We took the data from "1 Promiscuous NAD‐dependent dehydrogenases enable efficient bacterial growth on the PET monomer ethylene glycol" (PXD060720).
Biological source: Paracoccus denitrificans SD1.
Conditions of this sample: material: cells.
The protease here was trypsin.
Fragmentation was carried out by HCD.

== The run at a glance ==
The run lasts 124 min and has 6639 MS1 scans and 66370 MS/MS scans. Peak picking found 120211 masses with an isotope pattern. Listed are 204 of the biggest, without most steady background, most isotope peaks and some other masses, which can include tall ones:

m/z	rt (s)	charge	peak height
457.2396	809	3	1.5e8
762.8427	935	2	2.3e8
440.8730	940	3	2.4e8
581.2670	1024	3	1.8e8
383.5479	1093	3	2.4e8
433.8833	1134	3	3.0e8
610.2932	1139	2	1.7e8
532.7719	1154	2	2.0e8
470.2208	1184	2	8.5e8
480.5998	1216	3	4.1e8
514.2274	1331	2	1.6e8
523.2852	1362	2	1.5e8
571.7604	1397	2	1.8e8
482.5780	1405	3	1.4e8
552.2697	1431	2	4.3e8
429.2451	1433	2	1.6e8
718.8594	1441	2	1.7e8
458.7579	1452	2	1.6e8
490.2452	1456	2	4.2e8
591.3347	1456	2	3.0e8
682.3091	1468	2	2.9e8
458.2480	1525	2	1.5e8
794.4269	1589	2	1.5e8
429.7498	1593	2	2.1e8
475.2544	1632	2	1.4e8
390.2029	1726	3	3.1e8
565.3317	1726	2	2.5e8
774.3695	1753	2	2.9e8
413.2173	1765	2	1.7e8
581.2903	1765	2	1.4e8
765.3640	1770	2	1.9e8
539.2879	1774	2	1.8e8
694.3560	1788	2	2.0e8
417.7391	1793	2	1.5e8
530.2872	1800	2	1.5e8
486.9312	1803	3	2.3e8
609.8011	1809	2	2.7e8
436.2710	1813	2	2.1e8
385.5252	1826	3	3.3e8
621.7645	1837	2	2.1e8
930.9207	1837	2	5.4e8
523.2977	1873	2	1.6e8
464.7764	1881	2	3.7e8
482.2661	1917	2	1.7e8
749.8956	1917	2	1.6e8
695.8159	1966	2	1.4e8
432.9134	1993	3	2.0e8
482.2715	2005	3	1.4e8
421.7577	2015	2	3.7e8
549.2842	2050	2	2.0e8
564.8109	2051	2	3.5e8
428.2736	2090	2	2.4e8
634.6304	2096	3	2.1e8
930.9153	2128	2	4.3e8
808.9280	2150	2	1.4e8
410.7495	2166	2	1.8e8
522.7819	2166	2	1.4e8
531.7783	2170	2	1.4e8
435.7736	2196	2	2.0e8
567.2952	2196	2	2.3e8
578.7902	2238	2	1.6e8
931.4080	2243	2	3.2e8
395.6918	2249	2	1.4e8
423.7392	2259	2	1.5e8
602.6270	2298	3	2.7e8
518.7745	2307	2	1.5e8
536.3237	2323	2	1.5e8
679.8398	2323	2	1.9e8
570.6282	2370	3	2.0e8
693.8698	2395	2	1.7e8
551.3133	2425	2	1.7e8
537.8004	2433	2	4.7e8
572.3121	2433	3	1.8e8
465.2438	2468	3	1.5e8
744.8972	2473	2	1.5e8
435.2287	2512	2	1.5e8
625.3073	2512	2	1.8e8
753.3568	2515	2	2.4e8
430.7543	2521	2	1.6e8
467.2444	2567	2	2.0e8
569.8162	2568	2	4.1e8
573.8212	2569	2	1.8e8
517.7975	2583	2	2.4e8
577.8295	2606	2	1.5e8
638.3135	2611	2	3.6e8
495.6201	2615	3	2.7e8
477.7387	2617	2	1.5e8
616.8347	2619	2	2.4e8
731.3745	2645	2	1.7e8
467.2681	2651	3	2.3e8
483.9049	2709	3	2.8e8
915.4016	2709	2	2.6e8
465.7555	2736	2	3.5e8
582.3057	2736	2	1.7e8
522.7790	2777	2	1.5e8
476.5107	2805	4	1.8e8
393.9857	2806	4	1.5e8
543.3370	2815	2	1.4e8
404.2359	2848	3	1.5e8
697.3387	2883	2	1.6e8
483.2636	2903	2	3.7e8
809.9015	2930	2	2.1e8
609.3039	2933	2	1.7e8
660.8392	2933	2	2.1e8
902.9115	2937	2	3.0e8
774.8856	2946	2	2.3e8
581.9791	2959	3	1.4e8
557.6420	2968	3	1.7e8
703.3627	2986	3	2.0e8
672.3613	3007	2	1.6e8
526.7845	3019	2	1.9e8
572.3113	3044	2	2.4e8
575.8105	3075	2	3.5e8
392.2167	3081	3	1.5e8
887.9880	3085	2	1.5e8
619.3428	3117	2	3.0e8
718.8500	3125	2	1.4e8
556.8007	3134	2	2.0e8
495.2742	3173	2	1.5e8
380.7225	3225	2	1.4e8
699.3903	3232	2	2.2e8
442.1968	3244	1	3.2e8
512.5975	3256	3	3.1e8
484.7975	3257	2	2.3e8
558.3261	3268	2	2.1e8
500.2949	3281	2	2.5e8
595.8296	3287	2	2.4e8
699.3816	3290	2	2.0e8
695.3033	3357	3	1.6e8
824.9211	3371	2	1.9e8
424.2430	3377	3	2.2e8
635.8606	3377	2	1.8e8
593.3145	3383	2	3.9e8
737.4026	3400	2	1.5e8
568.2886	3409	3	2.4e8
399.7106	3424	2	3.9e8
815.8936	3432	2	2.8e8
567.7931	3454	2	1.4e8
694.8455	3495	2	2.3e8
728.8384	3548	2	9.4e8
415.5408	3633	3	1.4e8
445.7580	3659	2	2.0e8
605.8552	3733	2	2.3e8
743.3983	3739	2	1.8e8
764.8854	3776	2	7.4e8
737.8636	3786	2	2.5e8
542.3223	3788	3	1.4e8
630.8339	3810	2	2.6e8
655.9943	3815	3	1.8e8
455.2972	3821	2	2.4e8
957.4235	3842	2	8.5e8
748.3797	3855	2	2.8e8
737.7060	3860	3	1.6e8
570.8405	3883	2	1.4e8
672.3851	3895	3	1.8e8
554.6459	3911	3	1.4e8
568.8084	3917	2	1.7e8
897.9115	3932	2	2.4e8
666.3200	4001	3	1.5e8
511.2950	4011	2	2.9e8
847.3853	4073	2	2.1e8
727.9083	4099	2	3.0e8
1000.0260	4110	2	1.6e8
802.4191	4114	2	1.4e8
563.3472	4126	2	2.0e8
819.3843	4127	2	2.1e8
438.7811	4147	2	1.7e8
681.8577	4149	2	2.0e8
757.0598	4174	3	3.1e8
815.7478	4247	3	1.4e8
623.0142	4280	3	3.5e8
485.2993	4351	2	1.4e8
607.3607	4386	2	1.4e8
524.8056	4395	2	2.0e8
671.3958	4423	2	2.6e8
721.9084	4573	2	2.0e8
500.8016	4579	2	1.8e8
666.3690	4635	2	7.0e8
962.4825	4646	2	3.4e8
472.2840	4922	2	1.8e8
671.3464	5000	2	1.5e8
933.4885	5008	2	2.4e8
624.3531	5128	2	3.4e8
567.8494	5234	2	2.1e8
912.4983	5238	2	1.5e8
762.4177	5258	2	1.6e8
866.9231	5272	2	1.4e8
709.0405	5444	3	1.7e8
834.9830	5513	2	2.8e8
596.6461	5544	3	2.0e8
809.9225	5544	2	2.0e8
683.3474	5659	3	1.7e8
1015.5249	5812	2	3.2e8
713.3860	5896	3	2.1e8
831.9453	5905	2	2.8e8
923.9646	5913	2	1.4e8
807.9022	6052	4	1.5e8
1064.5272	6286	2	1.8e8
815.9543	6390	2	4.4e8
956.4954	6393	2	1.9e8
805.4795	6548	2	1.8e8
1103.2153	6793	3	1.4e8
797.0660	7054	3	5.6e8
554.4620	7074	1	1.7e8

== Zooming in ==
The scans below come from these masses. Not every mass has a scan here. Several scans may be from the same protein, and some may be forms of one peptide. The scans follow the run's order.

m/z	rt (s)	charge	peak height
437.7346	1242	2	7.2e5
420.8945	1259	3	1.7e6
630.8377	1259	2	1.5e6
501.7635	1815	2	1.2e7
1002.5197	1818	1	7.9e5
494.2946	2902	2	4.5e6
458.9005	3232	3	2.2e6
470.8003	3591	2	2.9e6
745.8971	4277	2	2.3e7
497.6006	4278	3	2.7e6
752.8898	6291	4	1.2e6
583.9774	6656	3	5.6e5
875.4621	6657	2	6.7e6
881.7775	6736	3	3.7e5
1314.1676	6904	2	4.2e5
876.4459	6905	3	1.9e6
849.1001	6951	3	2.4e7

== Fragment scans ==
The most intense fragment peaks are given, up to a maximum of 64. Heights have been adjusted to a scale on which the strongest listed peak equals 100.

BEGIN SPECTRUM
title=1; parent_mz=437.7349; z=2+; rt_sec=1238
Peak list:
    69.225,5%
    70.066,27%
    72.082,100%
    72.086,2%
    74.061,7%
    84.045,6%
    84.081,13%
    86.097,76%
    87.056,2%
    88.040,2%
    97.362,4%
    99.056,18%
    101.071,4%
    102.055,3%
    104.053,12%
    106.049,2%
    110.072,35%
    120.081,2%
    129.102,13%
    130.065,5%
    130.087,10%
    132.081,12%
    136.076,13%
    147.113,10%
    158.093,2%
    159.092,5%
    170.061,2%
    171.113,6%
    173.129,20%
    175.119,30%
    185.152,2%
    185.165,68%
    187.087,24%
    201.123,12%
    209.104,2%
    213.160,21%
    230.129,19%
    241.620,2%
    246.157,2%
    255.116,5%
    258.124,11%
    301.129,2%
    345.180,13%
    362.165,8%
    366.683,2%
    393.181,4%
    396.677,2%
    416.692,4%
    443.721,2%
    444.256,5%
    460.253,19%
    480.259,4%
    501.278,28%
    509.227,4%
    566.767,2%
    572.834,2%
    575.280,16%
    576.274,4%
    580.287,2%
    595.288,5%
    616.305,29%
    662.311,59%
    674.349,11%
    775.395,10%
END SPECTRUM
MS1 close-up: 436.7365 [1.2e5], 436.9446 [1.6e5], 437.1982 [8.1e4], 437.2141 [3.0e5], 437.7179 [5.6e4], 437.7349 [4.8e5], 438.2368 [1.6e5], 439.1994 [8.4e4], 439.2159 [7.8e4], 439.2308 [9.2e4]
Assigned peaks:
ion	m/z
y1 +R	175.119
y4 +GID	460.253
y5 +D	575.280
y6 +S	662.311
y7 +L	775.395
b2 +VL	213.160
y1-NH3	158.093
a2	185.165
internal GI	171.113
internal LS-CO	173.129
internal LS	201.123
immonium V	72.082
immonium L/I	86.097
immonium D	88.040
Top hit: VLSDGIDR
Reliability: near certain, 99%
Other candidates: none

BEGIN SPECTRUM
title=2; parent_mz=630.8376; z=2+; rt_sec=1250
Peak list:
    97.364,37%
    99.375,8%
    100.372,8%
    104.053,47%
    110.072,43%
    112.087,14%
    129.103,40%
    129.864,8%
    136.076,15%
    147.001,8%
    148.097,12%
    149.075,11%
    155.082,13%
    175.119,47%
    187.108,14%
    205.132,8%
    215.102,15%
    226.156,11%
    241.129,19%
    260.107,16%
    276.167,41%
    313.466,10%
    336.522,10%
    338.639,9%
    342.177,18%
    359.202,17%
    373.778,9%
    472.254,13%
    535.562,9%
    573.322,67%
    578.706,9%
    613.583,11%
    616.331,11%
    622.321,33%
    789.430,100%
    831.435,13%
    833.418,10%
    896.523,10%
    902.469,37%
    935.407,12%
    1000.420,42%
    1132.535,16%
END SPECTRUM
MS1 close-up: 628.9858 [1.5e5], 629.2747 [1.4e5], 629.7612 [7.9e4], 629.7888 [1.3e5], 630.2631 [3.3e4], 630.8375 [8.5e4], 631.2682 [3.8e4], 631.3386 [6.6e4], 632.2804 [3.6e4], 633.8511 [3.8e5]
Assigned peaks:
ion	m/z
y1 +R	175.119
y3 +PS	359.202
y7	789.430
y10²⁺ +VTR	573.322
b2 +DV	215.102
b4 +TR	472.254
b7 +PYV	831.435
b8 +A	902.469
y3-NH3	342.177
a2	187.108
p-NH3²⁺	622.321
immonium R-NH3	112.087
immonium Y	136.076
Top hit: DVTRPYVAPSR
Reliability: near certain, 99%
Other candidates: none

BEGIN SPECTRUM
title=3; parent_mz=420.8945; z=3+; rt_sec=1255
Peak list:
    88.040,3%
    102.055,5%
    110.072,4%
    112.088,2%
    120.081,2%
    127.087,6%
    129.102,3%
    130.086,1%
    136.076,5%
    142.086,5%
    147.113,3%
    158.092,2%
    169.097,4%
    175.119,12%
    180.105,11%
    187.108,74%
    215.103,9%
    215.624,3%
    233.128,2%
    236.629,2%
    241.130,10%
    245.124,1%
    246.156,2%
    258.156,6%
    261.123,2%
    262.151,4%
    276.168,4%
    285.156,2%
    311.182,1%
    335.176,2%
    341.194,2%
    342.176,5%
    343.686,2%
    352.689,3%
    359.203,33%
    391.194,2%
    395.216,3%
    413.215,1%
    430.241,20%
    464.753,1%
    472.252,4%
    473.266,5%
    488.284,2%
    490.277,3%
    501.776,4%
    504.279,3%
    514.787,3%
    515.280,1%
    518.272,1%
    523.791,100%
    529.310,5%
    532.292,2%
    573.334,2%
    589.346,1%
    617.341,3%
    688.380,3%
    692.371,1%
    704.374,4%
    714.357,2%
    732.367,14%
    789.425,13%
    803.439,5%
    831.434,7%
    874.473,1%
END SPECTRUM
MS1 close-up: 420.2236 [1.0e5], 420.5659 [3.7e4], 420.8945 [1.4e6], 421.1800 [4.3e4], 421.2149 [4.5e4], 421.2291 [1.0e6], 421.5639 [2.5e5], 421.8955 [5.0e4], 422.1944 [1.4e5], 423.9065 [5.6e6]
The same neutral mass as scan 2, in a different charge state and at about the same time. The peaks in common include scan 2's b2, b4, b7, y1, y3 and y7.
Assigned peaks:
ion	m/z
y1 +R	175.119
y2 +S	262.151
y3 +P	359.203
y3²⁺	180.105
y4 +A	430.241
y4²⁺	215.624
y5 +V	529.310
y6 +Y	692.371
y7 +P	789.425
y7²⁺	395.216
y8²⁺ +R	473.266
y9²⁺ +T	523.791
b2 +DV	215.103
b4 +TR	472.252
b4²⁺	236.629
b5²⁺ +P	285.156
b6 +Y	732.367
b7 +V	831.434
y1-NH3	158.092
y2-NH3	245.124
y3-H2O	341.194
y3-NH3	342.176
y4-NH3	413.215
y8-NH3²⁺	464.753
y9-H2O²⁺	514.787
y9-NH3²⁺	515.280
b6-H2O	714.357
a1	88.040
a2	187.108
a6	704.374
a7	803.439
internal AP	169.097
internal PY-CO	233.128
internal TR	258.156
internal PY	261.123
internal TRPY	518.272
immonium R-NH3	112.088
immonium Y	136.076
Top hit: DVTRPYVAPSR
Reliability: near certain, 99%
Other candidates: none

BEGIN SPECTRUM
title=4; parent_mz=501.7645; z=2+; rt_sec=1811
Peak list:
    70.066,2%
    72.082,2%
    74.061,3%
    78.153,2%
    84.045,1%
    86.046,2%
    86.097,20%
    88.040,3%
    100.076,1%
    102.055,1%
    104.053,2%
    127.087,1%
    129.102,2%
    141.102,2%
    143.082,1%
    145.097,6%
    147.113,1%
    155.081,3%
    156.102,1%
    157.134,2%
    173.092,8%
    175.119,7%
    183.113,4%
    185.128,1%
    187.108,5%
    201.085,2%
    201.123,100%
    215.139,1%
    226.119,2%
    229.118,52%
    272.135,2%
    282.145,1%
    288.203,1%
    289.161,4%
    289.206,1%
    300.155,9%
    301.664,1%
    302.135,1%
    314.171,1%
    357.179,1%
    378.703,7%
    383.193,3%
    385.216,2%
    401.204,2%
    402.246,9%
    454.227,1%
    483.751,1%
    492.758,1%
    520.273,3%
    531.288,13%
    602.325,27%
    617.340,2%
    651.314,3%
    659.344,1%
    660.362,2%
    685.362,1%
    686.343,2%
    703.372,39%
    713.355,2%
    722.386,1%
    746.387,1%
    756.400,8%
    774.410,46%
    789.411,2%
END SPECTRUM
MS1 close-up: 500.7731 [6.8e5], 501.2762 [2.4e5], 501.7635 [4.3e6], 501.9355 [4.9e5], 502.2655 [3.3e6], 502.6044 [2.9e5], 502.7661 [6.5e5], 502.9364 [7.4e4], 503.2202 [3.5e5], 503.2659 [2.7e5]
Assigned peaks:
ion	m/z
y1 +R	175.119
y2 +N	289.161
y3 +L	402.246
y4 +E	531.288
y5 +A	602.325
y5²⁺	301.664
y6 +T	703.372
y7 +A	774.410
b2 +DL	229.118
b3 +A	300.155
b4 +T	401.204
y2-NH3	272.135
y3-NH3	385.216
y6-H2O	685.362
y6-NH3	686.343
y7-H2O	756.400
y7-H2O²⁺	378.703
b3-H2O	282.145
b4-H2O	383.193
b5-H2O	454.227
a1	88.040
a2	201.123
p-H2O²⁺	492.758
internal AT-CO	145.097
internal AT-H2O	155.081
internal LA-CO	157.134
internal AT	173.092
internal LA	185.128
internal AE	201.085
internal TAE	302.135
internal AEL	314.171
internal ELN	357.179
immonium T	74.061
immonium E-H2O	84.045
immonium L/I	86.097
immonium E	102.055
Top hit: DLATAELNR
Reliability: near certain, 99%
Other candidates: none

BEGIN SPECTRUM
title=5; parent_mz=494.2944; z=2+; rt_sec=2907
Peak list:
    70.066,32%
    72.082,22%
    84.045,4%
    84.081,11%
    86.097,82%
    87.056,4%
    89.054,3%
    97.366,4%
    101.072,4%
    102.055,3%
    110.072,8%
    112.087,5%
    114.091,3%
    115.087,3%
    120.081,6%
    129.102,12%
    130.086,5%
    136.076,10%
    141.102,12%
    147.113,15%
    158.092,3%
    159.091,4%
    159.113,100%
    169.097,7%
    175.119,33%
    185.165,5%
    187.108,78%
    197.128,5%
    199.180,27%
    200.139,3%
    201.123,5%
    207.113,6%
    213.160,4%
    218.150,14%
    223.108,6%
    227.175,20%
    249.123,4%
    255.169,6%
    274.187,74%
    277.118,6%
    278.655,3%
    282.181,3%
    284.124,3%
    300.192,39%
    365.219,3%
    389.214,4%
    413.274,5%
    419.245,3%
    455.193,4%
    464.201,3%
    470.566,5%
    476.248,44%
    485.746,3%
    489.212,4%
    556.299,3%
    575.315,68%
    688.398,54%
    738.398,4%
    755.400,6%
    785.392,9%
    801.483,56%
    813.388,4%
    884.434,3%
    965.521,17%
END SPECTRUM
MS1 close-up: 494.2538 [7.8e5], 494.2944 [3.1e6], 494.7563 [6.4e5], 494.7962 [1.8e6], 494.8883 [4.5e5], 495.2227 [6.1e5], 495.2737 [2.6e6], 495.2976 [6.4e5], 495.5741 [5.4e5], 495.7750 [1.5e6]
Assigned peaks:
ion	m/z
y1 +R	175.119
y2 +V	274.187
y3 +D	389.214
y4 +S	476.248
y5 +V	575.315
y6 +L	688.398
y7 +L	801.483
b2 +SV	187.108
b3 +L	300.192
b4 +L	413.274
y1-NH3	158.092
b2-H2O	169.097
b3-H2O	282.181
a2	159.113
internal VL-CO	185.165
internal LL-CO	199.180
internal VL	213.160
internal LL	227.175
immonium V	72.082
immonium L/I	86.097
immonium R-NH3	112.087
Top hit: SVLLVSDVR
Reliability: near certain, 99%
Other candidates: none

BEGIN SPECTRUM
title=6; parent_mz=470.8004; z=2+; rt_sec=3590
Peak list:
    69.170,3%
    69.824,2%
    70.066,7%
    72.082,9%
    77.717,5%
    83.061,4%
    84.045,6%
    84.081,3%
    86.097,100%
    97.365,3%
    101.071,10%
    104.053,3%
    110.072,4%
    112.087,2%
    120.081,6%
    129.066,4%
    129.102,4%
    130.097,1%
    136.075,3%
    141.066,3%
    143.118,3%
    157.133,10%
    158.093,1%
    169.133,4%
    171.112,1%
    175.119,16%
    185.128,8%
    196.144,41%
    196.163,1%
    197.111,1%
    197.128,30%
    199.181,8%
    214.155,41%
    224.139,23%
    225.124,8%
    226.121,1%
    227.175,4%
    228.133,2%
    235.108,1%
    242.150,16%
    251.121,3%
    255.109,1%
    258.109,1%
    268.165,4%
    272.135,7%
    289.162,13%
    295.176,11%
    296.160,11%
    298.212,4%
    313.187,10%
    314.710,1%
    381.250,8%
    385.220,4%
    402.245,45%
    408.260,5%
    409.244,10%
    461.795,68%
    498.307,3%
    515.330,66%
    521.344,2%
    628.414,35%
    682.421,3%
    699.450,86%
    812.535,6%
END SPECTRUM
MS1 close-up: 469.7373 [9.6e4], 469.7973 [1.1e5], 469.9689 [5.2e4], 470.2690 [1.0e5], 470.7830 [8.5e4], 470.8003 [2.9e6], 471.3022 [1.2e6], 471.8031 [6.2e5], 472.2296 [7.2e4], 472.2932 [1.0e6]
Assigned peaks:
ion	m/z
y1 +R	175.119
y2 +N	289.162
y3 +L	402.245
y4 +L	515.330
y5 +L	628.414
y5²⁺	314.710
y6 +A	699.450
y7 +L	812.535
b2 +QL	242.150
b3 +A	313.187
y1-NH3	158.093
y2-NH3	272.135
y3-NH3	385.220
y4-NH3	498.307
y6-NH3	682.421
b2-H2O	224.139
b2-NH3	225.124
b3-H2O	295.176
b3-NH3	296.160
b4-H2O	408.260
b4-NH3	409.244
b5-H2O	521.344
a1	101.071
a2	214.155
p-H2O²⁺	461.795
internal LA-CO	157.133
internal LA	185.128
internal LL-CO	199.181
internal LL	227.175
internal LN	228.133
internal LAL	298.212
immonium Q-NH3	84.045
immonium L/I	86.097
immonium R-NH3	112.087
Top hit: QLALLLNR
Reliability: very likely, 95%
Other candidates: none

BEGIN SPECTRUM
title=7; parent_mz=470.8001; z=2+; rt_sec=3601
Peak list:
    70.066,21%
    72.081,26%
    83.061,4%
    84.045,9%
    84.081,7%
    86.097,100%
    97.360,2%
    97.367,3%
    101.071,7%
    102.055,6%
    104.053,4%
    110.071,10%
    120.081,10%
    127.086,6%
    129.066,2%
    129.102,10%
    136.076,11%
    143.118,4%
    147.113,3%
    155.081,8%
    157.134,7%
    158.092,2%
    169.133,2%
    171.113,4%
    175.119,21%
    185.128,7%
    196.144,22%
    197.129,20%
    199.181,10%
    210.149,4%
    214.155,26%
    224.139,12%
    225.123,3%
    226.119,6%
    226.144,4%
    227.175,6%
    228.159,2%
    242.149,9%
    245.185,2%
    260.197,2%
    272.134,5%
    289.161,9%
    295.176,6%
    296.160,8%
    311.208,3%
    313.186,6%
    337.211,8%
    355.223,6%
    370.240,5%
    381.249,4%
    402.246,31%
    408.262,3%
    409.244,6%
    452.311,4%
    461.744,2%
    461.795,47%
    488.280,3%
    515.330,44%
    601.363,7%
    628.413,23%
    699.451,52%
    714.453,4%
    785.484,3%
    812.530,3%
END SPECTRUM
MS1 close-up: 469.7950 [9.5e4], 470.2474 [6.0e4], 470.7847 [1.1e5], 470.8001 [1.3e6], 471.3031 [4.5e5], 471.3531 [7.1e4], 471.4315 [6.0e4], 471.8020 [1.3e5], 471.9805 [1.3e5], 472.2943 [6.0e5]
Same precursor as scan 6 and at about the same time. Shared peaks include scan 6's b3, y1, y2, y3, y4, y5, y6 and y7.
Assigned peaks:
ion	m/z
y1 +R	175.119
y2 +N	289.161
y3 +L	402.246
y4 +L	515.330
y5 +L	628.413
y6 +A	699.451
y7 +L	812.530
b2 +QL	242.149
b3 +A	313.186
y1-NH3	158.092
y2-NH3	272.134
b2-H2O	224.139
b2-NH3	225.123
b3-H2O	295.176
b3-NH3	296.160
b4-H2O	408.262
b4-NH3	409.244
a1	101.071
a2	214.155
p-H2O²⁺	461.795
internal LA-CO	157.134
internal LA	185.128
internal LL-CO	199.181
internal LL	227.175
immonium Q-NH3	84.045
immonium L/I	86.097
Top hit: QLALLLNR
Reliability: very likely, 95%
Other candidates: none

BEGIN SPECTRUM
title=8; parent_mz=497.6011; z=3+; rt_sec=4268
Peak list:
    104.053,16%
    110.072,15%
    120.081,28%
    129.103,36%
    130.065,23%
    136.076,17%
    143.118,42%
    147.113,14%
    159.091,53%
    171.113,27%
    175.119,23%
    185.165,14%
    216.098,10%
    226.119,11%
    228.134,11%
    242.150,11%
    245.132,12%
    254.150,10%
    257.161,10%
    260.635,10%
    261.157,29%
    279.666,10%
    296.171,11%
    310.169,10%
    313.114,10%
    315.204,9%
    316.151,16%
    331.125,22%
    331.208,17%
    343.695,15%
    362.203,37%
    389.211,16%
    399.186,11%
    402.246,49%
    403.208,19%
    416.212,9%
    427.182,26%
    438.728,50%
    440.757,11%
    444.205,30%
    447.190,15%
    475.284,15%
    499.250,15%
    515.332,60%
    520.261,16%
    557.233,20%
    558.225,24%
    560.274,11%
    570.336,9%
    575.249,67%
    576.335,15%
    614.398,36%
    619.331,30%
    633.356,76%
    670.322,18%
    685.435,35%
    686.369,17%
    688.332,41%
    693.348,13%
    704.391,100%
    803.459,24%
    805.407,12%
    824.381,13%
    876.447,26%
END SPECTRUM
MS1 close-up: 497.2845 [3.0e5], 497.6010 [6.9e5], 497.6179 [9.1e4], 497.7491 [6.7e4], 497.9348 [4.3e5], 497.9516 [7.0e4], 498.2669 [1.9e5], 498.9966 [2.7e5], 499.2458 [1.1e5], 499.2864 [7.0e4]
Assigned peaks:
ion	m/z
y1 +K	147.113
y2 +N	261.157
y3 +T	362.203
y4 +L	475.284
y5 +T	576.335
y6 +G	633.356
y7 +A	704.391
y8 +V	803.459
b2 +QS	216.098
b3 +D	331.125
b4 +L	444.205
b5 +M	575.249
b6 +I	688.332
y1-H2O	129.103
y5-H2O²⁺	279.666
y7-H2O²⁺	343.695
b3-H2O	313.114
b4-NH3	427.182
b5-H2O	557.233
b5-NH3	558.225
b6-H2O	670.322
a4	416.212
internal VA-CO	143.118
internal VA	171.113
internal VAG	228.134
internal LM	245.132
internal SDL	316.151
internal SDLM	447.190
immonium M	104.053
Top hit: QSDLMIVAGTLTNK
Reliability: near certain, 99%
Other candidates: none

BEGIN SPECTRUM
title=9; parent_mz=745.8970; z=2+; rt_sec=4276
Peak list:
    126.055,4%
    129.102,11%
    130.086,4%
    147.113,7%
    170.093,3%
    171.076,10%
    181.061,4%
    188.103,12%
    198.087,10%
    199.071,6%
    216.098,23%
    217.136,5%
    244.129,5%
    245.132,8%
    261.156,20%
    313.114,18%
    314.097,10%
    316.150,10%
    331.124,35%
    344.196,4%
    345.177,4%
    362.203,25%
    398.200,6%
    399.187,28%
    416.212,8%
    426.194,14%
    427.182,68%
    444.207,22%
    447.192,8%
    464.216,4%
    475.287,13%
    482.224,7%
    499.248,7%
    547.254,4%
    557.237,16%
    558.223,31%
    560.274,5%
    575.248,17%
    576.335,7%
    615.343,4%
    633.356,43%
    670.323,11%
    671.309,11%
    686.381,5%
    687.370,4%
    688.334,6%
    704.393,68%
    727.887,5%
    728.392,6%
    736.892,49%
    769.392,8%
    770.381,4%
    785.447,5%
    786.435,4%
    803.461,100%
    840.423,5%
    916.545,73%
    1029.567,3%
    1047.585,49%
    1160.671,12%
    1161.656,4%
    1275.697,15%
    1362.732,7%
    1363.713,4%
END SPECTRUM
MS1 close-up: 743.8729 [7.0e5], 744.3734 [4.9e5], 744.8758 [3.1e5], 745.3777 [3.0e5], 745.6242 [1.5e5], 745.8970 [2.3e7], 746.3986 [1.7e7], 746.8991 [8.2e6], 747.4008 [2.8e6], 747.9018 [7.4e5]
Same neutral mass as scan 8, at another charge and at about the same time. Recurring here: that scan's y1, y2, y3, y4, y5, y6, y7 and y8.
Assigned peaks:
ion	m/z
y1 +K	147.113
y2 +N	261.156
y3 +T	362.203
y4 +L	475.287
y5 +T	576.335
y6 +G	633.356
y7 +A	704.393
y8 +V	803.461
y9 +I	916.545
y10 +M	1047.585
y11 +L	1160.671
y12 +D	1275.697
y13 +S	1362.732
b2 +QS	216.098
b3 +D	331.124
b4 +L	444.207
b5 +M	575.248
b6 +I	688.334
y1-H2O	129.102
y1-NH3	130.086
y2-NH3	244.129
y3-H2O	344.196
y3-NH3	345.177
y6-H2O	615.343
y7-H2O	686.381
y7-NH3	687.370
y8-H2O	785.447
y8-NH3	786.435
y10-H2O	1029.567
b2-H2O	198.087
b2-NH3	199.071
b3-H2O	313.114
b3-NH3	314.097
b4-H2O	426.194
b4-NH3	427.182
b5-H2O	557.237
b5-NH3	558.223
b6-H2O	670.323
b6-NH3	671.309
b7-H2O	769.392
b7-NH3	770.381
b8-H2O	840.423
a2	188.103
a4	416.212
a5	547.254
p-H2O²⁺	736.892
internal LM-CO	217.136
internal LM	245.132
internal SDL	316.150
internal SDLM	447.192
Top hit: QSDLMIVAGTLTNK
Reliability: near certain, 99%
Other candidates: none

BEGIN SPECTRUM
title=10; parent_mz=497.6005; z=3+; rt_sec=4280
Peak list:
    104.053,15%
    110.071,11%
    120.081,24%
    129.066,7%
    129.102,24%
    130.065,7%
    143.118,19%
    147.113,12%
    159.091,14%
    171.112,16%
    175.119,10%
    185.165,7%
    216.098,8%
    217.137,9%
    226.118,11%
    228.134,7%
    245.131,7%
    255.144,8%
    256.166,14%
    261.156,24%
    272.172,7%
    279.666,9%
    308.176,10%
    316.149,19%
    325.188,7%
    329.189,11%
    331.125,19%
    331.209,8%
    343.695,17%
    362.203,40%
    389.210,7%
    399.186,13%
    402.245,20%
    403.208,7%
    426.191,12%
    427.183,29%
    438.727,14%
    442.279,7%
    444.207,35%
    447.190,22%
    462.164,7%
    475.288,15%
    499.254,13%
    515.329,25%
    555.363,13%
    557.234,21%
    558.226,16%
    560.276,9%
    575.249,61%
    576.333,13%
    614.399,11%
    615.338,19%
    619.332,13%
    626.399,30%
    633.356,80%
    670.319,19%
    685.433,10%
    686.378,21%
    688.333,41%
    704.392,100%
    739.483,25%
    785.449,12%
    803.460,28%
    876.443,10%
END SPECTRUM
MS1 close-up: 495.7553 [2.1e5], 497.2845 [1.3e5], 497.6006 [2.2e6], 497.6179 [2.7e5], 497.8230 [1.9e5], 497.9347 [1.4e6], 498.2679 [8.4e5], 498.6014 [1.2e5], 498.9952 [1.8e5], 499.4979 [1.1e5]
The same neutral mass as scan 9, in a different charge state and at about the same time. Shared peaks include that scan's y1, y2, y3, y4, y5, y6, y7 and y8.
Assigned peaks:
ion	m/z
y1 +K	147.113
y2 +N	261.156
y3 +T	362.203
y4 +L	475.288
y5 +T	576.333
y6 +G	633.356
y7 +A	704.392
y8 +V	803.460
b2 +QS	216.098
b3 +D	331.125
b4 +L	444.207
b5 +M	575.249
b6 +I	688.333
y1-H2O	129.102
y5-H2O²⁺	279.666
y6-H2O²⁺	308.176
y7-H2O	686.378
y7-H2O²⁺	343.695
y8-H2O	785.449
b4-NH3	427.183
b5-H2O	557.234
b5-NH3	558.226
b6-H2O	670.319
internal AG	129.066
internal VA-CO	143.118
internal VA	171.112
internal LM-CO	217.137
internal VAG	228.134
internal LM	245.131
internal SDL	316.149
internal SDLM	447.190
immonium M	104.053
Top hit: QSDLMIVAGTLTNK
Reliability: near certain, 99%
Other candidates: none

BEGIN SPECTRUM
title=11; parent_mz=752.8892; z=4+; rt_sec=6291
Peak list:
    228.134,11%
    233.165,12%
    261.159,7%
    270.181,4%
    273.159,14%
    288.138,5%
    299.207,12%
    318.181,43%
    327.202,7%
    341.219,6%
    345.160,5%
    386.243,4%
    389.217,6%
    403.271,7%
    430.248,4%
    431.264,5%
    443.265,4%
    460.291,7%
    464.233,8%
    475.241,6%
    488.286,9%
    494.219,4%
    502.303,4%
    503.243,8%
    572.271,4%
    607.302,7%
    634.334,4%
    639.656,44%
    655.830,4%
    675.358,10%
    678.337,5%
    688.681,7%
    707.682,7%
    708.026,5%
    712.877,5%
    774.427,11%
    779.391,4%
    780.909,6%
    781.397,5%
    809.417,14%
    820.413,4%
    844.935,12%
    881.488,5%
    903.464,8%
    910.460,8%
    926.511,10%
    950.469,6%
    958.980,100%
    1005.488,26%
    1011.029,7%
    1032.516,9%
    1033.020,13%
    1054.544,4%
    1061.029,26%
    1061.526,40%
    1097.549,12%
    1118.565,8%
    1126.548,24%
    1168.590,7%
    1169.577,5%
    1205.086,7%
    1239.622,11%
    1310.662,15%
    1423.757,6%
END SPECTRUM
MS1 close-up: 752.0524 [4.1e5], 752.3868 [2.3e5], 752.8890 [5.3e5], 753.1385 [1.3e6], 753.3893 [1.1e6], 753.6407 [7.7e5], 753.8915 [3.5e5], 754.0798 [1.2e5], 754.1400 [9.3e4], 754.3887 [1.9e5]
Assigned peaks:
ion	m/z
y3 +WNR	475.241
y5 +TV	675.358
y6 +V	774.427
y7 +E	903.464
y9 +GH	1097.549
y10 +A	1168.590
y11 +A	1239.622
y12 +A	1310.662
y12²⁺	655.830
y13 +L	1423.757
y14²⁺ +H	780.909
y15²⁺ +G	809.417
y16²⁺ +A	844.935
y17²⁺ +M	910.460
y17³⁺	607.302
y18²⁺ +P	958.980
y18³⁺	639.656
y19²⁺ +F	1032.516
y19³⁺	688.681
y20²⁺ +G	1061.029
y20³⁺	707.682
y21²⁺ +M	1126.548
b3 +VAF	318.181
b4 +L	431.264
b5 +G	488.286
y18-NH3²⁺	950.469
a4	403.271
a5	460.291
internal GLG	228.134
internal FL-CO	233.165
internal FL	261.159
internal LGV	270.181
internal GVM	288.138
internal GLGV	327.202
internal LGLG	341.219
internal GVMG	345.160
internal AFLG	389.217
internal PMAGH	494.219
y19²⁺+i	1033.020
y20²⁺+i	1061.526
Top hit: VAFLGLGVMGFPMAGHLAAAGHEVTVWNR
Reliability: near certain, 99%
Other candidates: none

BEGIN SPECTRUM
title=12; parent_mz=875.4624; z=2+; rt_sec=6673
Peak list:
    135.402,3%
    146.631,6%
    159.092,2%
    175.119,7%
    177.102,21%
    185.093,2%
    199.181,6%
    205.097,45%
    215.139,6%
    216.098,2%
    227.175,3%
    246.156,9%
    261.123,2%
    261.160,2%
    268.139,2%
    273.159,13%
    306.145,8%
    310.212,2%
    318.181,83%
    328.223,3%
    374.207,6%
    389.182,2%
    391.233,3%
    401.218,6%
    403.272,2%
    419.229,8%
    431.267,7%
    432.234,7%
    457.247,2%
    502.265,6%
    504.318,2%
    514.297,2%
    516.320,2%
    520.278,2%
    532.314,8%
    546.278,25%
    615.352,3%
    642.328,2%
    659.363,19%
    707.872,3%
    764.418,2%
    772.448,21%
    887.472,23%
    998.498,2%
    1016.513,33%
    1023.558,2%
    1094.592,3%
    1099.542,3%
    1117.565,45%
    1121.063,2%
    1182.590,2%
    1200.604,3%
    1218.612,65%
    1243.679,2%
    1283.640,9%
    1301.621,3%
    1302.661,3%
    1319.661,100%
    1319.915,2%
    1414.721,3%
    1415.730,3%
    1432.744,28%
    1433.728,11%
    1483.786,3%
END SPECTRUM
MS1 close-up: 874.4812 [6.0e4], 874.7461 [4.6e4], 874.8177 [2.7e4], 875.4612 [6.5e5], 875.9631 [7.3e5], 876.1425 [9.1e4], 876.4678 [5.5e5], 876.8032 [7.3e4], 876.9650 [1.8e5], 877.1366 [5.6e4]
Assigned peaks:
ion	m/z
y1 +R	175.119
y2 +A	246.156
y3 +W	432.234
y4 +N	546.278
y5 +I	659.363
y6 +I	772.448
y7 +D	887.472
y8 +E	1016.513
y9 +T	1117.565
y10 +T	1218.612
y11 +T	1319.661
y12 +L	1432.744
b2 +GF	205.097
b3 +L	318.181
b4 +L	431.267
b5 +T	532.314
y8-H2O	998.498
y10-H2O	1200.604
y12-H2O	1414.721
y12-NH3	1415.730
y12-H2O²⁺	707.872
y13-H2O²⁺	764.418
b5-H2O	514.297
b6-H2O	615.352
a2	177.102
a4	403.272
a5	504.318
internal LL-CO	199.181
internal LT	215.139
internal LL	227.175
internal FL	261.160
internal LLT-H2O	310.212
internal LLT	328.223
immonium W	159.092
Top hit: GFLLTTTEDIINWAR
Reliability: near certain, 99%
Other candidates: none

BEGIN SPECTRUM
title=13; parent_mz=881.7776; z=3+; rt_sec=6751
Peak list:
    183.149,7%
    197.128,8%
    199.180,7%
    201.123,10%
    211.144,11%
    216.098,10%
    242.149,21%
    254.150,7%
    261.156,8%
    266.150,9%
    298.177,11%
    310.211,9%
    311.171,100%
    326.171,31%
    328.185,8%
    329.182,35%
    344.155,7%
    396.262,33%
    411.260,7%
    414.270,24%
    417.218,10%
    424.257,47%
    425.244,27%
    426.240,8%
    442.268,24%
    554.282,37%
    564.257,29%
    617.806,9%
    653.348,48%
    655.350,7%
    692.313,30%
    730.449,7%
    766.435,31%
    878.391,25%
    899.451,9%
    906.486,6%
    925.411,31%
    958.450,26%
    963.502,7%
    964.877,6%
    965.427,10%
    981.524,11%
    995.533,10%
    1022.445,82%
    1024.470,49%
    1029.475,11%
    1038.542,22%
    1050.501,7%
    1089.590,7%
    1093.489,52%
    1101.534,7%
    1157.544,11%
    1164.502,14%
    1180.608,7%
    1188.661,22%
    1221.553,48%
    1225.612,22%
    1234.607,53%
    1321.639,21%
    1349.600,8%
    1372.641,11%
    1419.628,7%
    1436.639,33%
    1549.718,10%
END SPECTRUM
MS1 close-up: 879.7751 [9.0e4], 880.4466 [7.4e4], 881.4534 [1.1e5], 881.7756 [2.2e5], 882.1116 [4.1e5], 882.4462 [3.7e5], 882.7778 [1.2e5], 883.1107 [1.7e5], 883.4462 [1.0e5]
Assigned peaks:
ion	m/z
y3 +QNR	417.218
y4 +M[Oxidation]	564.257
y5 +Q	692.313
y6 +W	878.391
y7 +S	965.427
y8 +G	1022.445
y9 +A	1093.489
y11 +GA	1221.553
y12 +Q	1349.600
y13 +S	1436.639
y14 +I	1549.718
y20²⁺	1101.534
b3 +AGL	242.149
b4 +S	329.182
b5 +I	442.268
b10	995.533
y8-CH4SO	958.450
y11-CH4SO	1157.544
y13-CH4SO	1372.641
y13-NH3	1419.628
b4-H2O	311.171
b5-H2O	424.257
a5	414.270
internal IP-CO	183.149
internal LS	201.123
internal IP	211.144
internal SQ	216.098
internal SIP	298.177
internal PEV	326.171
internal EVV	328.185
internal SQGA	344.155
internal LSIP	411.260
internal PEVVE	554.282
internal PEVVEV	653.348
Top hit: AGLSIPEVVEVISQGAAGSWQM[Oxidation]QNR
Reliability: near certain, 99%
Other candidates: none

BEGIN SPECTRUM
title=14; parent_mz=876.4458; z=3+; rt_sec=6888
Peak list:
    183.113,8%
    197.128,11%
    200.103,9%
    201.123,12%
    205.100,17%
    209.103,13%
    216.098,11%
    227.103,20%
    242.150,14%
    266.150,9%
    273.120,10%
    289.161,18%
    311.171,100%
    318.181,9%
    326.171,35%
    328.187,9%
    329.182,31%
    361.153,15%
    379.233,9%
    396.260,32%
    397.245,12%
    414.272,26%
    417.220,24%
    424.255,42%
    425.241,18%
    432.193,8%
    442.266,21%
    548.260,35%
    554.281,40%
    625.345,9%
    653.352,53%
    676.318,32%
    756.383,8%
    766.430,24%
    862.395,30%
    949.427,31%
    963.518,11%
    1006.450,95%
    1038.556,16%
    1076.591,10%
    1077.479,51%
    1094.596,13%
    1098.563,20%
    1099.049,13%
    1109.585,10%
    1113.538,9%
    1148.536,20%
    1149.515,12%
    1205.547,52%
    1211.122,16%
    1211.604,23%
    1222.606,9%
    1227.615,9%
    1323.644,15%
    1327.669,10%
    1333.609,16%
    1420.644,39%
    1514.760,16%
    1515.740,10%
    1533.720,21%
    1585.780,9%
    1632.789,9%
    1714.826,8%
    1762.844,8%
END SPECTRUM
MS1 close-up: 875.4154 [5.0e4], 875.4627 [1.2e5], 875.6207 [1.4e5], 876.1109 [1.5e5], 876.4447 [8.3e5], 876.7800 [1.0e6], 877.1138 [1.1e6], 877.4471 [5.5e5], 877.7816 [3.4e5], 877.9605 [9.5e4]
Against scan 13, this peptide measures about 16.00 Da lighter. Shared peaks include that scan's b3, b4, b5 and y3. Shifted by that mass: that scan's y4 to 548.260, y5 to 676.318, y6 to 862.395, y7 to 949.427, y8 to 1006.450.
Assigned peaks:
ion	m/z
y2 +NR	289.161
y3 +Q	417.220
y4 +M	548.260
y5 +Q	676.318
y6 +W	862.395
y7 +S	949.427
y8 +G	1006.450
y9 +A	1077.479
y11 +GA	1205.547
y12 +Q	1333.609
y13 +S	1420.644
y14 +I	1533.720
y15 +V	1632.789
b3 +AGL	242.150
b4 +S	329.182
b5 +I	442.266
b4-H2O	311.171
b5-H2O	424.255
b11-H2O	1076.591
a5	414.272
internal LS-H2O	183.113
internal GAA	200.103
internal LS	201.123
internal SQ	216.098
internal PE	227.103
internal SQG	273.120
internal PEV	326.171
internal EVV	328.187
internal PEVV	425.241
internal PEVVE	554.281
internal PEVVEV	653.352
Top hit: AGLSIPEVVEVISQGAAGSWQMQNR
Reliability: near certain, 99%
Other candidates: none

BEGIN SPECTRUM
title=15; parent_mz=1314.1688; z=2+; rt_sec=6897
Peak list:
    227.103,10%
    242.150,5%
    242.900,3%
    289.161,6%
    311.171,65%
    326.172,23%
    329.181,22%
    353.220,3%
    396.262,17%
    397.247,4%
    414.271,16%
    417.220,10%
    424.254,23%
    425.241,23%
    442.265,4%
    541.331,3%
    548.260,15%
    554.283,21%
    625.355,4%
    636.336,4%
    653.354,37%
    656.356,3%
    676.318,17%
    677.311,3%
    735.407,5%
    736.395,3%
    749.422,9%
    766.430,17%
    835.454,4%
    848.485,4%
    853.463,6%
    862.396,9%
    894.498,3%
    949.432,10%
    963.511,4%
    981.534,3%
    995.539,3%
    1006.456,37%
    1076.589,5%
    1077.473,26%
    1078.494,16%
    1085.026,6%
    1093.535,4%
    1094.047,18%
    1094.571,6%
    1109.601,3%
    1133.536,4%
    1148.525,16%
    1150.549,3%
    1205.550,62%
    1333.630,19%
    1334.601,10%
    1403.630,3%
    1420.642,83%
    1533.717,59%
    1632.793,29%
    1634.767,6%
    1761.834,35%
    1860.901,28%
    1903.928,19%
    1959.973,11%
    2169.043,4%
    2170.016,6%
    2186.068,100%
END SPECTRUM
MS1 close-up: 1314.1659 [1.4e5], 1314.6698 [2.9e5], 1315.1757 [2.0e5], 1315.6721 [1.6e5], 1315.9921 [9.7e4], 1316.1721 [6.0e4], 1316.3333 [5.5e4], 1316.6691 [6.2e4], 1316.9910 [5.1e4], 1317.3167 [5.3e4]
The same neutral mass as scan 14, in a different charge state and at about the same time. Shared peaks include that scan's y5, y6, y7, y8, y11, y13, y14 and y15.
Assigned peaks:
ion	m/z
y2 +NR	289.161
y3 +Q	417.220
y4 +M	548.260
y5 +Q	676.318
y6 +W	862.396
y7 +S	949.432
y8 +G	1006.456
y10 +AA	1148.525
y11 +G	1205.550
y13 +SQ	1420.642
y14 +I	1533.717
y15 +V	1632.793
y16 +E	1761.834
y17 +V	1860.901
y18 +V	1959.973
y20 +PE	2186.068
y20²⁺	1093.535
b3 +AGL	242.150
b4 +S	329.181
b5 +I	442.265
b10	995.539
y20-NH3	2169.043
y20-NH3²⁺	1085.026
b4-H2O	311.171
b5-H2O	424.254
b8-H2O	749.422
b9-H2O	848.485
b11-H2O	1076.589
a5	414.271
internal PE	227.103
internal PEV	326.172
internal PEVV	425.241
internal PEVVE	554.283
internal PEVVEV	653.354
Top hit: AGLSIPEVVEVISQGAAGSWQMQNR
Reliability: near certain, 99%
Other candidates: none

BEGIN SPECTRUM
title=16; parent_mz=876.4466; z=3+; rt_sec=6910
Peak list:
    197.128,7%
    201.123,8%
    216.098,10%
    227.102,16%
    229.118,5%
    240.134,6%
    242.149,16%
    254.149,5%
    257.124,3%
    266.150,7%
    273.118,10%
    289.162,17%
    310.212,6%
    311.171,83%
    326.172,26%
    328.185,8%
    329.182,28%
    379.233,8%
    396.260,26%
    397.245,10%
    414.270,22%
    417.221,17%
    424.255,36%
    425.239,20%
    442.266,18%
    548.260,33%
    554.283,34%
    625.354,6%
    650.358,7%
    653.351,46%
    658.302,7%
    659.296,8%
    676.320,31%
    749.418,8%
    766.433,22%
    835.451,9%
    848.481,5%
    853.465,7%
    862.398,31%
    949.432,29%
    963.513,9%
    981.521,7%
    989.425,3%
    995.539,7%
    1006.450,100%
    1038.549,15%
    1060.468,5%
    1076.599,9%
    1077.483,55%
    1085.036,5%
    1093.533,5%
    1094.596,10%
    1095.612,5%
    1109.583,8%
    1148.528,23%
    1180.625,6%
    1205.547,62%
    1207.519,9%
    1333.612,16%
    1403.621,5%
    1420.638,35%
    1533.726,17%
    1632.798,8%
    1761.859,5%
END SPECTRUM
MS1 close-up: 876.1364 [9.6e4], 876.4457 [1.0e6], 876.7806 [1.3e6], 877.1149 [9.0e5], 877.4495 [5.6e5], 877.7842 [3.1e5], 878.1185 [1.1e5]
Same precursor as scan 14 and at about the same time. Recurring here: that scan's y7, y8, y9, y11, y12, y13, y14 and y15.
Assigned peaks:
ion	m/z
y2 +NR	289.162
y3 +Q	417.221
y4 +M	548.260
y5 +Q	676.320
y6 +W	862.398
y7 +S	949.432
y8 +G	1006.450
y9 +A	1077.483
y10 +A	1148.528
y11 +G	1205.547
y12 +Q	1333.612
y13 +S	1420.638
y14 +I	1533.726
y15 +V	1632.798
y20²⁺	1093.533
b3 +AGL	242.149
b4 +S	329.182
b5 +I	442.266
b10	995.539
y5-NH3	659.296
y8-NH3	989.425
y9-NH3	1060.468
y12-H2O²⁺	658.302
y13-NH3	1403.621
b4-H2O	311.171
b5-H2O	424.255
b8-H2O	749.418
b9-H2O	848.481
b11-H2O	1076.599
a5	414.270
internal LS	201.123
internal SQ	216.098
internal PE	227.102
internal EV	229.118
internal QGA	257.124
internal SQG	273.118
internal PEV	326.172
internal EVV	328.185
internal PEVV	425.239
internal PEVVE	554.283
internal PEVVEV	653.351
Top hit: AGLSIPEVVEVISQGAAGSWQMQNR
Reliability: near certain, 99%
Other candidates: none

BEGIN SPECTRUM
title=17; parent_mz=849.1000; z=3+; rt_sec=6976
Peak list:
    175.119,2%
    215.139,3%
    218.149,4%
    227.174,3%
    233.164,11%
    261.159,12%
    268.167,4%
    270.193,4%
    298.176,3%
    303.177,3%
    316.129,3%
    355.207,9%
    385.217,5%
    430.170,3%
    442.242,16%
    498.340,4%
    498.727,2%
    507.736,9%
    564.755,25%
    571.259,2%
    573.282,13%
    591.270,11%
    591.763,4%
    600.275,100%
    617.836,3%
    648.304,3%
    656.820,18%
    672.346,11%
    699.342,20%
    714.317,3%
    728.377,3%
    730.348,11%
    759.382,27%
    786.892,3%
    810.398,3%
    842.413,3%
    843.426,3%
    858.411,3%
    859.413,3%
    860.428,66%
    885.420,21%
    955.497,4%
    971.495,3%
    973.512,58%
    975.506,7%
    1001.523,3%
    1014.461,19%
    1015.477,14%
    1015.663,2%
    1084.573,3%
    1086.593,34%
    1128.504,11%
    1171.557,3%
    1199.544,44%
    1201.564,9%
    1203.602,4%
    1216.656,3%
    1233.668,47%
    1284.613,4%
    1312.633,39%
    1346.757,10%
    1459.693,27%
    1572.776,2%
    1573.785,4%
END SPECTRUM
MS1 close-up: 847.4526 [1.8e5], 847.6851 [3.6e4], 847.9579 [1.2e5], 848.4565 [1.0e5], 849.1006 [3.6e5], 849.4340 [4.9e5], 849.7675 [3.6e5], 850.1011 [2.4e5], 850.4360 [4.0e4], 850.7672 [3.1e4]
Assigned peaks: none
Top hit: none found

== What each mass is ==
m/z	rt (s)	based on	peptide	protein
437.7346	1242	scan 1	VLSDGIDR	DUF2948 family protein (A1B3F8)
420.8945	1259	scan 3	DVTRPYVAPSR	DUF2948 family protein (A1B3F8)
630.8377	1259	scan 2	DVTRPYVAPSR	DUF2948 family protein (A1B3F8)
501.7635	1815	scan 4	DLATAELNR	nuoB (or a close relative)
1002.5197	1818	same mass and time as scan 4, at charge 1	DLATAELNR	nuoB (or a close relative)
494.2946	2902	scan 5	SVLLVSDVR	DUF2948 family protein (A1B3F8)
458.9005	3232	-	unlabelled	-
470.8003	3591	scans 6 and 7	QLALLLNR	DUF2948 family protein (A1B3F8)
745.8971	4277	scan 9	QSDLMIVAGTLTNK	nuoB (or a close relative)
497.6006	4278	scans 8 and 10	QSDLMIVAGTLTNK	nuoB (or a close relative)
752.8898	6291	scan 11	VAFLGLGVMGFPMAGHLAAAGHEVTVWNR	3-hydroxyisobutyrate dehydrogenase (A1B975)
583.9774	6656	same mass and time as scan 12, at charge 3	GFLLTTTEDIINWAR	nuoB (or a close relative)
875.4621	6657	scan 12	GFLLTTTEDIINWAR	nuoB (or a close relative)
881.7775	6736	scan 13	AGLSIPEVVEVISQGAAGSWQM[Oxidation]QNR	3-hydroxyisobutyrate dehydrogenase (A1B975)
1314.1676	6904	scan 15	AGLSIPEVVEVISQGAAGSWQMQNR	3-hydroxyisobutyrate dehydrogenase (A1B975)
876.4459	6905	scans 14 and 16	AGLSIPEVVEVISQGAAGSWQMQNR	3-hydroxyisobutyrate dehydrogenase (A1B975)
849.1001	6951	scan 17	unlabelled	-

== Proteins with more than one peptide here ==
- Scans 1, 2, 3, 5, 6 and 7: 4 peptides of DUF2948 family protein (Pden_1960, A1B3F8). These scans cover residues 49-56, 77-85, 87-94 and 141-151 of its 159 residues.
- Scans 4, 8, 9, 10 and 12: 3 peptides of NADH-quinone oxidoreductase subunit B (nuoB, A1B497). These scans cover residues 13-21, 27-41 and 82-95 of its 175 residues. Each could also come from a close relative.
- Scans 11, 13, 14, 15 and 16: 2 peptides of 3-hydroxyisobutyrate dehydrogenase (Pden_4003, A1B975). These scans cover residues 4-32 and 196-220 of its 288 residues.